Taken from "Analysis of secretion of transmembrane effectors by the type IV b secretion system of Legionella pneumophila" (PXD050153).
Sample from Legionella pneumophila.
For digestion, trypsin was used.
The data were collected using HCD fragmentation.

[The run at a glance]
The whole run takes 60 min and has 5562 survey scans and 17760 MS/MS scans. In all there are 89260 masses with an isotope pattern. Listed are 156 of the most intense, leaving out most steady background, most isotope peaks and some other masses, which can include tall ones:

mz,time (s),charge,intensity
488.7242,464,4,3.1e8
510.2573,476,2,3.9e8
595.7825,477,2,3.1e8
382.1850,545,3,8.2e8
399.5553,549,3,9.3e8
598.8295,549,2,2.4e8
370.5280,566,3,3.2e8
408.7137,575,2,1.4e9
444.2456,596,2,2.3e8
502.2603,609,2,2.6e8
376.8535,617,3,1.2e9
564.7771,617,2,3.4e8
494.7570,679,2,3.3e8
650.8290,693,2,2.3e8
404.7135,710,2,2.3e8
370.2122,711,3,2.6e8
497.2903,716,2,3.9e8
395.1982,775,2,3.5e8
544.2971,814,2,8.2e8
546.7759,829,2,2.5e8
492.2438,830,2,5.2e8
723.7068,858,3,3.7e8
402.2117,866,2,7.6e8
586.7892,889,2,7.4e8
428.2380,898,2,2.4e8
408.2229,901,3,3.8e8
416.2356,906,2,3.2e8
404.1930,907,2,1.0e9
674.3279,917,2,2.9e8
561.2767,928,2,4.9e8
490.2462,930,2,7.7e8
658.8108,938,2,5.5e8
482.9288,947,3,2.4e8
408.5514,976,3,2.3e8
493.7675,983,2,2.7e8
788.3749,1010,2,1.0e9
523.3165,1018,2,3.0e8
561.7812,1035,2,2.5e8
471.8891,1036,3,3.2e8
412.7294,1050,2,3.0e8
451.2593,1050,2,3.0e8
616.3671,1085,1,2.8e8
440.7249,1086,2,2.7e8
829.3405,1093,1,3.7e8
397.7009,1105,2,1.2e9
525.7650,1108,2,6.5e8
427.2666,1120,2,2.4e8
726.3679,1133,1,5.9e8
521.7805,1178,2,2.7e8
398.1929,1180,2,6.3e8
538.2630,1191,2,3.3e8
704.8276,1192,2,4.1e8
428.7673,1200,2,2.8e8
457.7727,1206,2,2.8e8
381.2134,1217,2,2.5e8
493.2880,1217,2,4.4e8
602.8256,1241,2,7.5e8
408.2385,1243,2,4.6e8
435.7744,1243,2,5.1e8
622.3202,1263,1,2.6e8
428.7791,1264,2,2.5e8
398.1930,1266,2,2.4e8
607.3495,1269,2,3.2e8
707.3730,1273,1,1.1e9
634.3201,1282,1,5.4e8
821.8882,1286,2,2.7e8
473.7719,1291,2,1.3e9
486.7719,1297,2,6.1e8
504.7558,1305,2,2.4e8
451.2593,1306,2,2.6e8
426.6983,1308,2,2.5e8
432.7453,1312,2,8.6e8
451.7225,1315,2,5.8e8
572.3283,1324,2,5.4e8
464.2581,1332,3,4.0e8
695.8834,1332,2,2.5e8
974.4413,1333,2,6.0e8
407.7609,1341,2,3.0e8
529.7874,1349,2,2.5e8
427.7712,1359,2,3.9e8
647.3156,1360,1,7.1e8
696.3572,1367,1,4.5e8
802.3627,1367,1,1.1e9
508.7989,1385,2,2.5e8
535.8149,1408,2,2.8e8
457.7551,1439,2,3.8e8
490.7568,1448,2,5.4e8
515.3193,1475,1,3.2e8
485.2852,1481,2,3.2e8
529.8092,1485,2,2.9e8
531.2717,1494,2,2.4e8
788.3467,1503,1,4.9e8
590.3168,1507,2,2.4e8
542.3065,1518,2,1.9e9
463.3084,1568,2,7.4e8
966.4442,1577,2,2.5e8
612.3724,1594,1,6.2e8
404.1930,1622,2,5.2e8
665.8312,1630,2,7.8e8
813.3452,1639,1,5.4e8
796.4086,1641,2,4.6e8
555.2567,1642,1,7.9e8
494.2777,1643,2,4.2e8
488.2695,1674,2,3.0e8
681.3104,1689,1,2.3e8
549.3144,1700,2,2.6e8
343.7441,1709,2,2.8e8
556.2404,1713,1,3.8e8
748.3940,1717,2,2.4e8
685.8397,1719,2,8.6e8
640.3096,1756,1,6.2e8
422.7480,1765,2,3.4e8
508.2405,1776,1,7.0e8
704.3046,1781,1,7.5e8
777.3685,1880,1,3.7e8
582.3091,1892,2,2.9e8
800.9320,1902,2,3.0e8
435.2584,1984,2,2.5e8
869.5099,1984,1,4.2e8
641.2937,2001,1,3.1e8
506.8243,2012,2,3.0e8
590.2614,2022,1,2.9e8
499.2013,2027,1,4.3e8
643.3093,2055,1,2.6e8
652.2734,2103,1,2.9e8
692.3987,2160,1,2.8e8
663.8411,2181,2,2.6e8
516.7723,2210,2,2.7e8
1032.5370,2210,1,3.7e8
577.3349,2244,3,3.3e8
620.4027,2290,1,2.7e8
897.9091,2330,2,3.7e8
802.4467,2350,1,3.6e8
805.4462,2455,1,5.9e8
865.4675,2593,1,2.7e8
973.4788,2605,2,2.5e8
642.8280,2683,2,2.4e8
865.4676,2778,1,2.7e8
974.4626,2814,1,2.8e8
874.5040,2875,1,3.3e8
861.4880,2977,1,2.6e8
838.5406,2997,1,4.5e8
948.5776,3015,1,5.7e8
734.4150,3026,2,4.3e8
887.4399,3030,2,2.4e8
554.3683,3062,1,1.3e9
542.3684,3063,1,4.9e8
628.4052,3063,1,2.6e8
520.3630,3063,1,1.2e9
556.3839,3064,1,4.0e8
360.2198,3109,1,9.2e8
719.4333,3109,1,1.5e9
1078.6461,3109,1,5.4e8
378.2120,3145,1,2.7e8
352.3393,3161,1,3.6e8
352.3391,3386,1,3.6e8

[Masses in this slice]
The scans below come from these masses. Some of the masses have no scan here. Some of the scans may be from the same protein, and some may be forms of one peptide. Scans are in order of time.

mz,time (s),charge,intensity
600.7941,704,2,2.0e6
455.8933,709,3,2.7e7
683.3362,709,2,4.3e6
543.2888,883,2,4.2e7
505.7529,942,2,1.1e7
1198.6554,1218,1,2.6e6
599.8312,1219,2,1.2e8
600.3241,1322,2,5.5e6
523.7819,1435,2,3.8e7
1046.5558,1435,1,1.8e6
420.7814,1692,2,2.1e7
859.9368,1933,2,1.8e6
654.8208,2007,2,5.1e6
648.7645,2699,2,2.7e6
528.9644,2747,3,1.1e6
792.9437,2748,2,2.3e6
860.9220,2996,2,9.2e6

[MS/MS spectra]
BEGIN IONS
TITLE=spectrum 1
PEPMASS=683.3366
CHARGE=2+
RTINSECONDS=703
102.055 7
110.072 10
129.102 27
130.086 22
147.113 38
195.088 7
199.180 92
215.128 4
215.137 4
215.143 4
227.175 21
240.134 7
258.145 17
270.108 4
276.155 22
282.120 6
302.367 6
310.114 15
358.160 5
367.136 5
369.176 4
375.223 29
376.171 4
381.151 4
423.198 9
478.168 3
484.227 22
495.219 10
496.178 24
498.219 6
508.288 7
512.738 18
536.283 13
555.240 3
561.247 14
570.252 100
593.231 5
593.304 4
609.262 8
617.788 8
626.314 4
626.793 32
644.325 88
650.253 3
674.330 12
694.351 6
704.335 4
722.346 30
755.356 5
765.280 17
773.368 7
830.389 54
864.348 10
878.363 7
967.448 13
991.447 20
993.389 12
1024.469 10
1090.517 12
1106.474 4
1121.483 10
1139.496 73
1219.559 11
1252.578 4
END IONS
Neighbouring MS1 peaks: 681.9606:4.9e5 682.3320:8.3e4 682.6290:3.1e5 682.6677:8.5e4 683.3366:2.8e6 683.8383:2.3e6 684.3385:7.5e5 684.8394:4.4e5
Best candidate: IIN(+0.98)GHGEPGDVEK (confident, 99%)
From: NADH-quinone oxidoreductase subunit F (nuoF, A0AAN5PGK9)
Interpreted peaks: 102.055: imm. E | 110.072: imm. H | 129.102: y1-H2O | 130.086: y1-NH3 | 147.113: y1 | 195.088: int. GH | 199.180: a2 | 227.175: b2 | 258.145: y2-H2O | 270.108: int. PGD | 276.155: y2 | 310.114: int. N(+0.98)GH | 367.136: int. N(+0.98)GHG | 369.176: int. PGDV | 375.223: y3 | 381.151: int. GHGE | 423.198: int. IN(+0.98)GH | 484.227: y9++ | 498.219: int. PGDVE | 508.288: a5 | 512.738: y10++ | 536.283: b5 | 561.247: y11-H2O++ | 570.252: y11++ | 593.304: b6 | 617.788: y12-H2O++ | 626.314: y6-H2O | 626.793: y12++ | 644.325: y6 | 674.330: prec-H2O++ | 694.351: a7 | 704.335: b7-H2O | 722.346: b7 | 755.356: y7-H2O | 773.368: y7 | 830.389: y8 | 967.448: y9 | 991.447: b10 | 1024.469: y10 | 1090.517: b11 | 1121.483: y11-H2O | 1139.496: y11 | 1219.559: b12 | 1252.578: y12

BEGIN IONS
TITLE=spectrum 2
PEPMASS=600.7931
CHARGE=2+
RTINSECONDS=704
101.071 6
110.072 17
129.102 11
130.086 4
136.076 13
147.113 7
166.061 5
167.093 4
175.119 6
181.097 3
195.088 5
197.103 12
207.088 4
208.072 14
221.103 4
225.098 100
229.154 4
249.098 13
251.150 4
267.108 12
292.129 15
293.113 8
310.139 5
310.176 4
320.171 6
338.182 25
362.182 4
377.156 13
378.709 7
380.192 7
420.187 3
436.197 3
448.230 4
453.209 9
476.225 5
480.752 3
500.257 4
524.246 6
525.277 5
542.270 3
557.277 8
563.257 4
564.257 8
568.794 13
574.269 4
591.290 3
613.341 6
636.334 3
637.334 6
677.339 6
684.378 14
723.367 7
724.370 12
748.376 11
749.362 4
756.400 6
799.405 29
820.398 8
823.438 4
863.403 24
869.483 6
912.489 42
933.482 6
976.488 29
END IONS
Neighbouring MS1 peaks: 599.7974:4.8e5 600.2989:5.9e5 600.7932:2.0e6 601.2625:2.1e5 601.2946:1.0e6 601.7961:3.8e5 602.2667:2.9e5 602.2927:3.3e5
Best candidate: no reliable match

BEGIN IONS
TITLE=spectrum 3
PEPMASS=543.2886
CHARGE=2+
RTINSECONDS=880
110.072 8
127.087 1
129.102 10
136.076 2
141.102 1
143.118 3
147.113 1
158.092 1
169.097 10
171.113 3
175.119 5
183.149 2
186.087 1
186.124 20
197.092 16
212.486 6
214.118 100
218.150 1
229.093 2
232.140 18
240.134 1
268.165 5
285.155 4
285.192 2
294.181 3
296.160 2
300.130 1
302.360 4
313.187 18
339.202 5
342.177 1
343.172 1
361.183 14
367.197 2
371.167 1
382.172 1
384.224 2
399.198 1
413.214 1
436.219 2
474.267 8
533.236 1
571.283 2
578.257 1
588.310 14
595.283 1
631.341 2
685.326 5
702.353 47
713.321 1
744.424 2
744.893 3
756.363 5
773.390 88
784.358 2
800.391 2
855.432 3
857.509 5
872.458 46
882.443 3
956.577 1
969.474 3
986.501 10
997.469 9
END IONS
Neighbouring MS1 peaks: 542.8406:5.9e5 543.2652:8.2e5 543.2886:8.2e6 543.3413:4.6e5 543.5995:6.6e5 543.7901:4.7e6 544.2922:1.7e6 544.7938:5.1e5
Best candidate: VNVANNIEGR (confident, 99%)
From: NADH-quinone oxidoreductase subunit F (nuoF, A0AAN5PGK9)
Interpreted peaks: 143.118: int. VA-CO | 158.092: y1-NH3 | 171.113: int. VA | 175.119: y1 | 186.087: int. AN | 186.124: a2 | 197.092: b2-NH3 | 214.118: b2 | 229.093: int. NN | 232.140: y2 | 285.155: int. NVA | 285.192: a3 | 296.160: b3-NH3 | 300.130: int. ANN | 313.187: b3 | 342.177: int. NNI | 343.172: y3-H2O | 361.183: y3 | 367.197: b4-NH3 | 384.224: b4 | 399.198: int. NVAN | 413.214: int. ANNI | 474.267: y4 | 571.283: y5-NH3 | 588.310: y5 | 595.283: b6-NH3 | 685.326: y6-NH3 | 702.353: y6 | 756.363: y7-NH3 | 773.390: y7 | 855.432: y8-NH3 | 872.458: y8 | 969.474: y9-NH3 | 986.501: y9

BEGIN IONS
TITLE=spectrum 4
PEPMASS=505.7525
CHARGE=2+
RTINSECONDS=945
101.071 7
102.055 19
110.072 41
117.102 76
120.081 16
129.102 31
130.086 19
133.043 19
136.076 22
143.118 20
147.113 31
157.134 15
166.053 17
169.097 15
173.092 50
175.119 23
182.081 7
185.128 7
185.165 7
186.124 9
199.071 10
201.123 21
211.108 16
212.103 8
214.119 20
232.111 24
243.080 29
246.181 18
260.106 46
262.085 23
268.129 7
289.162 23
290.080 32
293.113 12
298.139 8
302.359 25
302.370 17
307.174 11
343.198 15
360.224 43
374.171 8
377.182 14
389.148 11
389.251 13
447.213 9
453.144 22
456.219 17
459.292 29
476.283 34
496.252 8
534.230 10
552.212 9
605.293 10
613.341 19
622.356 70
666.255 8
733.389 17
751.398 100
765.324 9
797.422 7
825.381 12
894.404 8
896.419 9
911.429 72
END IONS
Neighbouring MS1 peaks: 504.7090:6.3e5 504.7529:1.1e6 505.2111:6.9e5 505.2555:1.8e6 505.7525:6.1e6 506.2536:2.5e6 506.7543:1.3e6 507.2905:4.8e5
Best candidate: VC(+57.02)EYVNVK (confident, 99%)
From: Endopeptidase IV (C3928_14045, A0A2S6EV95)
Interpreted peaks: 102.055: imm. E | 129.102: y1-H2O | 130.086: y1-NH3 | 133.043: imm. C(cam) | 136.076: imm. Y | 147.113: y1 | 186.124: int. VN-CO | 214.119: int. VN | 232.111: a2 | 246.181: y2 | 260.106: b2 | 262.085: int. C(+57.02)E-CO | 290.080: int. C(+57.02)E | 293.113: int. EY | 343.198: y3-NH3 | 360.224: y3 | 377.182: int. YVN | 389.148: b3 | 447.213: y7-H2O++ | 453.144: int. C(+57.02)EY | 456.219: y7++ | 459.292: y4 | 552.212: b4 | 622.356: y5 | 733.389: y6-H2O | 751.398: y6 | 765.324: b6 | 894.404: y7-NH3 | 911.429: y7

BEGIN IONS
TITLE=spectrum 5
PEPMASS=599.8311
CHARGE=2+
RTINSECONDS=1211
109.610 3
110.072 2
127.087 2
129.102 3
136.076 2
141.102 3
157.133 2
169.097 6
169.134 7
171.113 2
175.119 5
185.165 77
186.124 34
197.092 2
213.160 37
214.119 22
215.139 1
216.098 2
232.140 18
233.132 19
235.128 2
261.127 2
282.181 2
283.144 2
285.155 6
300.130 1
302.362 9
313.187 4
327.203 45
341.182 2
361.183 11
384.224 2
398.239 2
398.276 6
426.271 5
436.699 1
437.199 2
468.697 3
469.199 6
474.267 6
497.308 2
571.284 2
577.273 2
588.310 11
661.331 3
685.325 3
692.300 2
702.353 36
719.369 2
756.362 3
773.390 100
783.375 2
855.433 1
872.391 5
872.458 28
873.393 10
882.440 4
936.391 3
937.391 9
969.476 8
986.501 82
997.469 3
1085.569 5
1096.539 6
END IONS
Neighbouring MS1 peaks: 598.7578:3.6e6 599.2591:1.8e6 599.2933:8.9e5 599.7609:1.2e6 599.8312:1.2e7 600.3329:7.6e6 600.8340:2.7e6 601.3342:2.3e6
Against scan 3, the neutral mass is about 113.09 Da heavier. Shared peaks include scan 3's y2, y3, y4, y5, y6, y7, y8 and y9. Moved by the same mass: that scan's b2 to 327.203 (b3 here), b3 to 426.271 (b4 here), b4 to 497.308 (b5 here).
Best candidate: LVNVANNIEGR (confident, 99%)
From: NADH-quinone oxidoreductase subunit F (nuoF, A0AAN5PGK9)
Interpreted peaks: 171.113: int. VA | 175.119: y1 | 185.165: a2 | 186.124: int. VN-CO | 213.160: b2 | 214.119: int. VN | 232.140: y2 | 285.155: int. NVA | 300.130: int. ANN | 313.187: int. VNV | 327.203: b3 | 361.183: y3 | 384.224: int. VNVA | 398.276: a4 | 426.271: b4 | 474.267: y4 | 497.308: b5 | 571.284: y5-NH3 | 588.310: y5 | 685.325: y6-NH3 | 702.353: y6 | 756.362: y7-NH3 | 773.390: y7 | 855.433: y8-NH3 | 872.458: y8 | 969.476: y9-NH3 | 986.501: y9 | 1085.569: y10

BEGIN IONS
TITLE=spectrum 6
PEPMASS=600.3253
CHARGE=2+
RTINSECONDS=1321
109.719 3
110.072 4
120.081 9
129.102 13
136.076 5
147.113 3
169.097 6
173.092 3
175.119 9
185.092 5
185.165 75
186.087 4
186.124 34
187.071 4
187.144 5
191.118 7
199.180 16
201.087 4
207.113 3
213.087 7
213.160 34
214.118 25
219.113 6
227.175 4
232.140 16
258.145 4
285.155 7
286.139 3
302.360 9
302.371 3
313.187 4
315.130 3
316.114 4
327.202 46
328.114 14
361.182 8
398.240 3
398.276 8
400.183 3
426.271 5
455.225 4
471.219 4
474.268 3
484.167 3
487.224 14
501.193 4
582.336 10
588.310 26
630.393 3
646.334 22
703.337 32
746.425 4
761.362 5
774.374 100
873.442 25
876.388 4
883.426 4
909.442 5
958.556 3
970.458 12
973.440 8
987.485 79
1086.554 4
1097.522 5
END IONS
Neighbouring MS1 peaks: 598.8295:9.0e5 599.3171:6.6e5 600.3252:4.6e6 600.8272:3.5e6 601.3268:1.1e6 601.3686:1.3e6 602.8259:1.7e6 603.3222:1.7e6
Against scan 5, this peptide measures about 0.99 Da heavier. Recurring here: that scan's b2, b3, b4, y1, y2, y3, y4 and y5. Moved by the same mass: that scan's y6 to 703.337, y7 to 774.374, y8 to 873.442, y9 to 987.485, y10 to 1086.554.
Best candidate: LVNVAN(+0.98)NIEGR (confident, 98%)
From: NADH-quinone oxidoreductase subunit F (nuoF, A0AAN5PGK9)
Interpreted peaks: 175.119: y1 | 185.165: a2 | 186.124: int. VN-CO | 187.071: int. AN(+0.98) | 213.160: b2 | 214.118: int. VN | 232.140: y2 | 285.155: int. NVA | 286.139: int. VAN(+0.98) | 313.187: int. VNV | 327.202: b3 | 361.182: y3 | 398.276: a4 | 400.183: int. NVAN(+0.98) | 426.271: b4 | 474.268: y4 | 588.310: y5 | 703.337: y6 | 774.374: y7 | 873.442: y8 | 970.458: y9-NH3 | 987.485: y9 | 1086.554: y10

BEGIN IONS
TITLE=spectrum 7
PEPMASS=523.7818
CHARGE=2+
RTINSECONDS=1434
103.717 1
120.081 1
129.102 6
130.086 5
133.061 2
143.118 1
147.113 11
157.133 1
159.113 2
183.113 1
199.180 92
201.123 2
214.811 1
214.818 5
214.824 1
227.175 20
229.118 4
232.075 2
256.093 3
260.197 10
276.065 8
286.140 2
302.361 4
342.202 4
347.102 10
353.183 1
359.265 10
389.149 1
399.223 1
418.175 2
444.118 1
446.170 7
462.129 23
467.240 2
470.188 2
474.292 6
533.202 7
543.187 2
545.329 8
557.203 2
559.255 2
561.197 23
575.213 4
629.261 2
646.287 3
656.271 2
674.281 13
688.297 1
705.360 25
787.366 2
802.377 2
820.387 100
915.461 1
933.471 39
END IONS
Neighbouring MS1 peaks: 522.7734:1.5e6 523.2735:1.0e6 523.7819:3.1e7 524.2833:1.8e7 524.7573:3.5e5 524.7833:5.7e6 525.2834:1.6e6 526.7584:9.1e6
Best candidate: ILDC(+57.02)ADVIK (confident, 99%)
From: Endopeptidase IV (C3928_14045, A0A2S6EV95)
Interpreted peaks: 129.102: y1-H2O | 130.086: y1-NH3 | 147.113: y1 | 199.180: a2 | 201.123: int. LD-CO | 227.175: b2 | 229.118: int. LD | 232.075: int. C(+57.02)A | 260.197: y2 | 276.065: int. DC(+57.02) | 286.140: int. ADV | 342.202: b3 | 347.102: int. DC(+57.02)A | 353.183: y6++ | 359.265: y3 | 389.149: int. LDC(+57.02) | 399.223: int. ADVI | 446.170: int. C(+57.02)ADV | 462.129: int. DC(+57.02)AD | 467.240: y8++ | 474.292: y4 | 545.329: y5 | 688.297: b6 | 705.360: y6 | 787.366: b7 | 802.377: y7-H2O | 820.387: y7 | 915.461: y8-H2O | 933.471: y8

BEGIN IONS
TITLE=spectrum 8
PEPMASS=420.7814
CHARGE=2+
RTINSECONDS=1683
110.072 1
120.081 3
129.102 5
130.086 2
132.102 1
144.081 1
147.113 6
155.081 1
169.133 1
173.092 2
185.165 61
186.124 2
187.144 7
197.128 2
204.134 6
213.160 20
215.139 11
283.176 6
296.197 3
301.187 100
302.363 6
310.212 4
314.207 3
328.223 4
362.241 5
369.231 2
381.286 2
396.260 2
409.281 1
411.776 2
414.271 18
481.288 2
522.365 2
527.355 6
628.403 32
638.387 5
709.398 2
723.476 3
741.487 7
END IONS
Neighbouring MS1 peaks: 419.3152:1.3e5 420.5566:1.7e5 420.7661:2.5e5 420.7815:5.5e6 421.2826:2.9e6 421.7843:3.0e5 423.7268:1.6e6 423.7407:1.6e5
Best candidate: VLTLLPGK (confident, 99%)
From: Endopeptidase IV (C3928_14045, A0A2S6EV95)
Interpreted peaks: 129.102: y1-H2O | 130.086: y1-NH3 | 147.113: y1 | 155.081: int. PG | 185.165: a2 | 186.124: y2-H2O | 187.144: int. LT-CO | 197.128: int. LT-H2O | 204.134: y2 | 213.160: b2 | 215.139: int. LT | 283.176: y3-H2O | 296.197: b3-H2O | 301.187: y3 | 310.212: int. LTL-H2O | 314.207: b3 | 328.223: int. LTL | 362.241: y7-H2O++ | 396.260: y4-H2O | 409.281: b4-H2O | 411.776: prec-H2O++ | 414.271: y4 | 522.365: b5-H2O | 527.355: y5 | 628.403: y6 | 723.476: y7-H2O | 741.487: y7

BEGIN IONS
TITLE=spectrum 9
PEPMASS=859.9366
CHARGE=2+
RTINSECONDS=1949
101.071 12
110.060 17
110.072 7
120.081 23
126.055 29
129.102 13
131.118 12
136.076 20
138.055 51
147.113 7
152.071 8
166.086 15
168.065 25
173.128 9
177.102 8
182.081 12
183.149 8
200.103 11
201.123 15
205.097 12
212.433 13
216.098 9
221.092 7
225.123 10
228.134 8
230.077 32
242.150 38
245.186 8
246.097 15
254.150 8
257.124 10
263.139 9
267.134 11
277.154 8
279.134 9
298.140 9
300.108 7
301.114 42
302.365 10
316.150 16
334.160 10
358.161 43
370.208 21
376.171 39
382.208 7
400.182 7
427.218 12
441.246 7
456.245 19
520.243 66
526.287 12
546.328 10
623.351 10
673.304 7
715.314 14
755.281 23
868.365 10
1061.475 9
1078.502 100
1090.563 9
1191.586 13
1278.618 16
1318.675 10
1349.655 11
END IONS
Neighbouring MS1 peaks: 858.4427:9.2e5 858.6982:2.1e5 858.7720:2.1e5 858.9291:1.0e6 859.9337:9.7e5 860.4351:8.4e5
Best candidate: DNAVDLSLQQIPM(+15.99)EK as its M+2 isotope (doubtful, 35%)
From: KR domain-containing protein (C3928_08500, A0A2S6F027), if the peptide is right
Interpreted peaks: 101.071: imm. Q | 129.102: y1-H2O | 147.113: y1 | 230.077: b2 | 301.114: b3 | 400.182: b4 | 456.245: y4-CH4SO | 520.243: y4

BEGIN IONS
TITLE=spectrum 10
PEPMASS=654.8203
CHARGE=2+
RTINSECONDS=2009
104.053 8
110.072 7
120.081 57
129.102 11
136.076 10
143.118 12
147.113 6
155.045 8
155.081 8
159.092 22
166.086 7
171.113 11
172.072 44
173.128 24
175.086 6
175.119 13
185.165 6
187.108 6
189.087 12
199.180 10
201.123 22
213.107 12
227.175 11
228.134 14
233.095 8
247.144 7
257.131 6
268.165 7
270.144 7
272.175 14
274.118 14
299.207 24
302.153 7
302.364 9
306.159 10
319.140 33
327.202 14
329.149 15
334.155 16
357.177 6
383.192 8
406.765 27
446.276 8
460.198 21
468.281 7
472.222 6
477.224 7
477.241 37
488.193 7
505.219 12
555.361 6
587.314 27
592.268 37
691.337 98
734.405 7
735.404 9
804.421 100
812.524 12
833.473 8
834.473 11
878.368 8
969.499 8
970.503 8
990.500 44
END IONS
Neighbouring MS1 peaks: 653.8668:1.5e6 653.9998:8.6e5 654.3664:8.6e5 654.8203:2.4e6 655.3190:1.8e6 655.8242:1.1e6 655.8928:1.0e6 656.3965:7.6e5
Best candidate: GNFWIVDSNTR (confident, 99%)
From: Endopeptidase IV (C3928_14045, A0A2S6EV95)
Interpreted peaks: 120.081: imm. F | 155.045: b2-NH3 | 159.092: imm. W | 172.072: b2 | 175.119: y1 | 306.159: int. FW-CO | 319.140: b3 | 334.155: int. FW | 477.224: a4 | 477.241: y4 | 488.193: b4-NH3 | 505.219: b4 | 592.268: y5 | 691.337: y6 | 804.421: y7 | 990.500: y8

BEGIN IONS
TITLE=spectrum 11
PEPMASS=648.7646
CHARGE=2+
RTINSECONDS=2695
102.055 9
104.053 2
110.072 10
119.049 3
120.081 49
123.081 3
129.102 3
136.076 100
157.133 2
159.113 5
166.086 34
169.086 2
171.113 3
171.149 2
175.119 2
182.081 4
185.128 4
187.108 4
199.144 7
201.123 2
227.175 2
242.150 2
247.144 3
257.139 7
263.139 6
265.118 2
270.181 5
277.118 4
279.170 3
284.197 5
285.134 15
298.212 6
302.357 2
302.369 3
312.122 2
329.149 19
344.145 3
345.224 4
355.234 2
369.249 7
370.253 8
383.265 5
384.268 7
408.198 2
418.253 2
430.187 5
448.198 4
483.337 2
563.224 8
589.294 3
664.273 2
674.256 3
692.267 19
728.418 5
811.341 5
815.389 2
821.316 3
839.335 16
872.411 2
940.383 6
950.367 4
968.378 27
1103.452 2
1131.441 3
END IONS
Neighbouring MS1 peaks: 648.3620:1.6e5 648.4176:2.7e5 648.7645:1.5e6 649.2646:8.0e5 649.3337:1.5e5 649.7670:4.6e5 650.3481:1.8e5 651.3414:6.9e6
Best candidate: HFYDEFEYF (confident, 99%)
From: NADH-quinone oxidoreductase subunit F (nuoF, A0AAN5PGK9)
Interpreted peaks: 102.055: imm. E | 110.072: imm. H | 120.081: imm. F | 136.076: imm. Y | 166.086: y1 | 257.139: a2 | 277.118: int. EF | 285.134: b2 | 329.149: y2 | 430.187: b3-H2O | 448.198: b3 | 563.224: b4 | 664.273: a5 | 674.256: b5-H2O | 692.267: b5 | 811.341: a6 | 839.335: b6 | 940.383: a7 | 950.367: b7-H2O | 968.378: b7 | 1103.452: a8 | 1131.441: b8

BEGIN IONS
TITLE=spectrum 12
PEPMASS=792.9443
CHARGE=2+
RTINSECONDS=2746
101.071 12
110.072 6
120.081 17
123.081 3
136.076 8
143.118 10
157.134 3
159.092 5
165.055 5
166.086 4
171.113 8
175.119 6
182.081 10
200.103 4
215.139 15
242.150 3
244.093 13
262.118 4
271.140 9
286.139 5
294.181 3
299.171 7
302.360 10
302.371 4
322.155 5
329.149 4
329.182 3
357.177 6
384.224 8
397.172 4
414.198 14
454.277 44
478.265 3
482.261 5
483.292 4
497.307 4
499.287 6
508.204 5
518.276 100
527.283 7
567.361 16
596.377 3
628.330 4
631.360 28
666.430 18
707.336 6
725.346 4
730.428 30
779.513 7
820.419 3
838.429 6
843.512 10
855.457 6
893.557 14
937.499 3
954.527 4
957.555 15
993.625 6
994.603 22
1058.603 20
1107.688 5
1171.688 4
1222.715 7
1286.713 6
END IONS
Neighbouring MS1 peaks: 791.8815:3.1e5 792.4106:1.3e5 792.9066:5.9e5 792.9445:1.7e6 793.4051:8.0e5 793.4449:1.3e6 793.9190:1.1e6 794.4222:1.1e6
Best candidate: GLQDLTNLVIPVM(+15.99)R (confident, 99%)
From: KR domain-containing protein (C3928_08500, A0A2S6F027)
Interpreted peaks: 101.071: imm. Q | 143.118: a2 | 171.113: b2 | 175.119: y1 | 215.139: int. LT | 242.150: int. LQ | 244.093: int. QD | 299.171: b3 | 322.155: y2 | 329.182: int. LTN | 357.177: int. LQD | 397.172: b4-NH3 | 414.198: b4 | 454.277: y4-CH4SO | 499.287: a5 | 518.276: y4 | 527.283: b5 | 567.361: y5-CH4SO | 628.330: b6 | 631.360: y5 | 666.430: y6-CH4SO | 725.346: b7-NH3 | 730.428: y6 | 779.513: y7-CH4SO | 838.429: b8-NH3 | 843.512: y7 | 855.457: b8 | 893.557: y8-CH4SO | 937.499: b9-NH3 | 954.527: b9 | 957.555: y8 | 994.603: y9-CH4SO | 1058.603: y9 | 1107.688: y10-CH4SO | 1171.688: y10 | 1222.715: y11-CH4SO | 1286.713: y11

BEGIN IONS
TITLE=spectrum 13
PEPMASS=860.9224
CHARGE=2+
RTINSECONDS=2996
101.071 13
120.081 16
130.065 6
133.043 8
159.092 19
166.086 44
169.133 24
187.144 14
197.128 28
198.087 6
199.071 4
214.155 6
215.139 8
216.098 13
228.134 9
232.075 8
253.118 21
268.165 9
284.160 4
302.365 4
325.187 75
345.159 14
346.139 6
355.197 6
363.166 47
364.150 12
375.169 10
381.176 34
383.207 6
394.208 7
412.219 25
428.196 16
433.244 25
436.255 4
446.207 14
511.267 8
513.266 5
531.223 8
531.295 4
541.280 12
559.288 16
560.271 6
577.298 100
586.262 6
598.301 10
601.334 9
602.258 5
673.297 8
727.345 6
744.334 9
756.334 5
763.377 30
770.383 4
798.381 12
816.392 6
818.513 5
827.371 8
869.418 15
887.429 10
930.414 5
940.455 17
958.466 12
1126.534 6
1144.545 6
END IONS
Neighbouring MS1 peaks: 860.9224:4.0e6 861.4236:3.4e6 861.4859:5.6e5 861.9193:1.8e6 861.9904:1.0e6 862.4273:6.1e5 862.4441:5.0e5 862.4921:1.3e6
Best candidate: TIC(+57.02)ALGEAAAWPVQSF (confident, 99%)
From: NADH-quinone oxidoreductase subunit F (nuoF, A0AAN5PGK9)
Interpreted peaks: 101.071: imm. Q | 120.081: imm. F | 133.043: imm. C(cam) | 159.092: imm. W | 166.086: y1 | 187.144: a2 | 197.128: b2-H2O | 198.087: int. QS-H2O | 215.139: b2 | 216.098: int. QS | 228.134: int. VQ | 232.075: int. C(+57.02)A | 253.118: y2 | 325.187: int. PVQ | 345.159: int. IC(+57.02)A | 363.166: y3-H2O | 364.150: y3-NH3 | 375.169: b3 | 381.176: y3 | 383.207: int. WPV | 412.219: int. PVQS | 428.196: b4-H2O | 446.207: b4 | 511.267: int. WPVQ | 531.295: a5 | 541.280: b5-H2O | 559.288: b5 | 560.271: y5-NH3 | 577.298: y5 | 598.301: b6-H2O | 727.345: b7-H2O | 763.377: y6 | 798.381: b8-H2O | 816.392: b8 | 869.418: b9-H2O | 887.429: b9 | 940.455: b10-H2O | 958.466: b10 | 1126.534: b11-H2O | 1144.545: b11

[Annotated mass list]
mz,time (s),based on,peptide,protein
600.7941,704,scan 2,unassigned,-
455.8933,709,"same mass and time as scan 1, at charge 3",IIN(+0.98)GHGEPGDVEK,nuoF
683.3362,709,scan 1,IIN(+0.98)GHGEPGDVEK,nuoF
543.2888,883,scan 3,VNVANNIEGR,nuoF
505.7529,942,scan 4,VC(+57.02)EYVNVK,Endopeptidase IV (A0A2S6EV95)
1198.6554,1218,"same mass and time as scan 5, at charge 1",LVNVANNIEGR,nuoF
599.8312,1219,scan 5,LVNVANNIEGR,nuoF
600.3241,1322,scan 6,LVNVAN(+0.98)NIEGR,nuoF
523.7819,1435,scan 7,ILDC(+57.02)ADVIK,Endopeptidase IV (A0A2S6EV95)
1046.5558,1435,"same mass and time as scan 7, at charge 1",ILDC(+57.02)ADVIK,Endopeptidase IV (A0A2S6EV95)
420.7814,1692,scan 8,VLTLLPGK,Endopeptidase IV (A0A2S6EV95)
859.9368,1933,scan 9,DNAVDLSLQQIPM(+15.99)EK as its M+2 isotope (only a guess),"KR domain-containing protein (A0A2S6F027), if the peptide is right"
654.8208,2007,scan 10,GNFWIVDSNTR,Endopeptidase IV (A0A2S6EV95)
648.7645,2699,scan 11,HFYDEFEYF,nuoF
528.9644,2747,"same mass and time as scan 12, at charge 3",GLQDLTNLVIPVM(+15.99)R,KR domain-containing protein (A0A2S6F027)
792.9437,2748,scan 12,GLQDLTNLVIPVM(+15.99)R,KR domain-containing protein (A0A2S6F027)
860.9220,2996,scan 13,TIC(+57.02)ALGEAAAWPVQSF,nuoF

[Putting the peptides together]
- Scans 1, 3, 5, 6, 11 and 13: 5 peptides of NADH-quinone oxidoreductase subunit F (nuoF, A0AAN5PGK9). These scans cover residues 368-407 and 410-418 of its 428 residues.
- Scans 4, 7, 8 and 10: 4 peptides of Endopeptidase IV (C3928_14045, A0A2S6EV95). These scans cover residues 65-72, 141-157 and 164-174 of its 190 residues.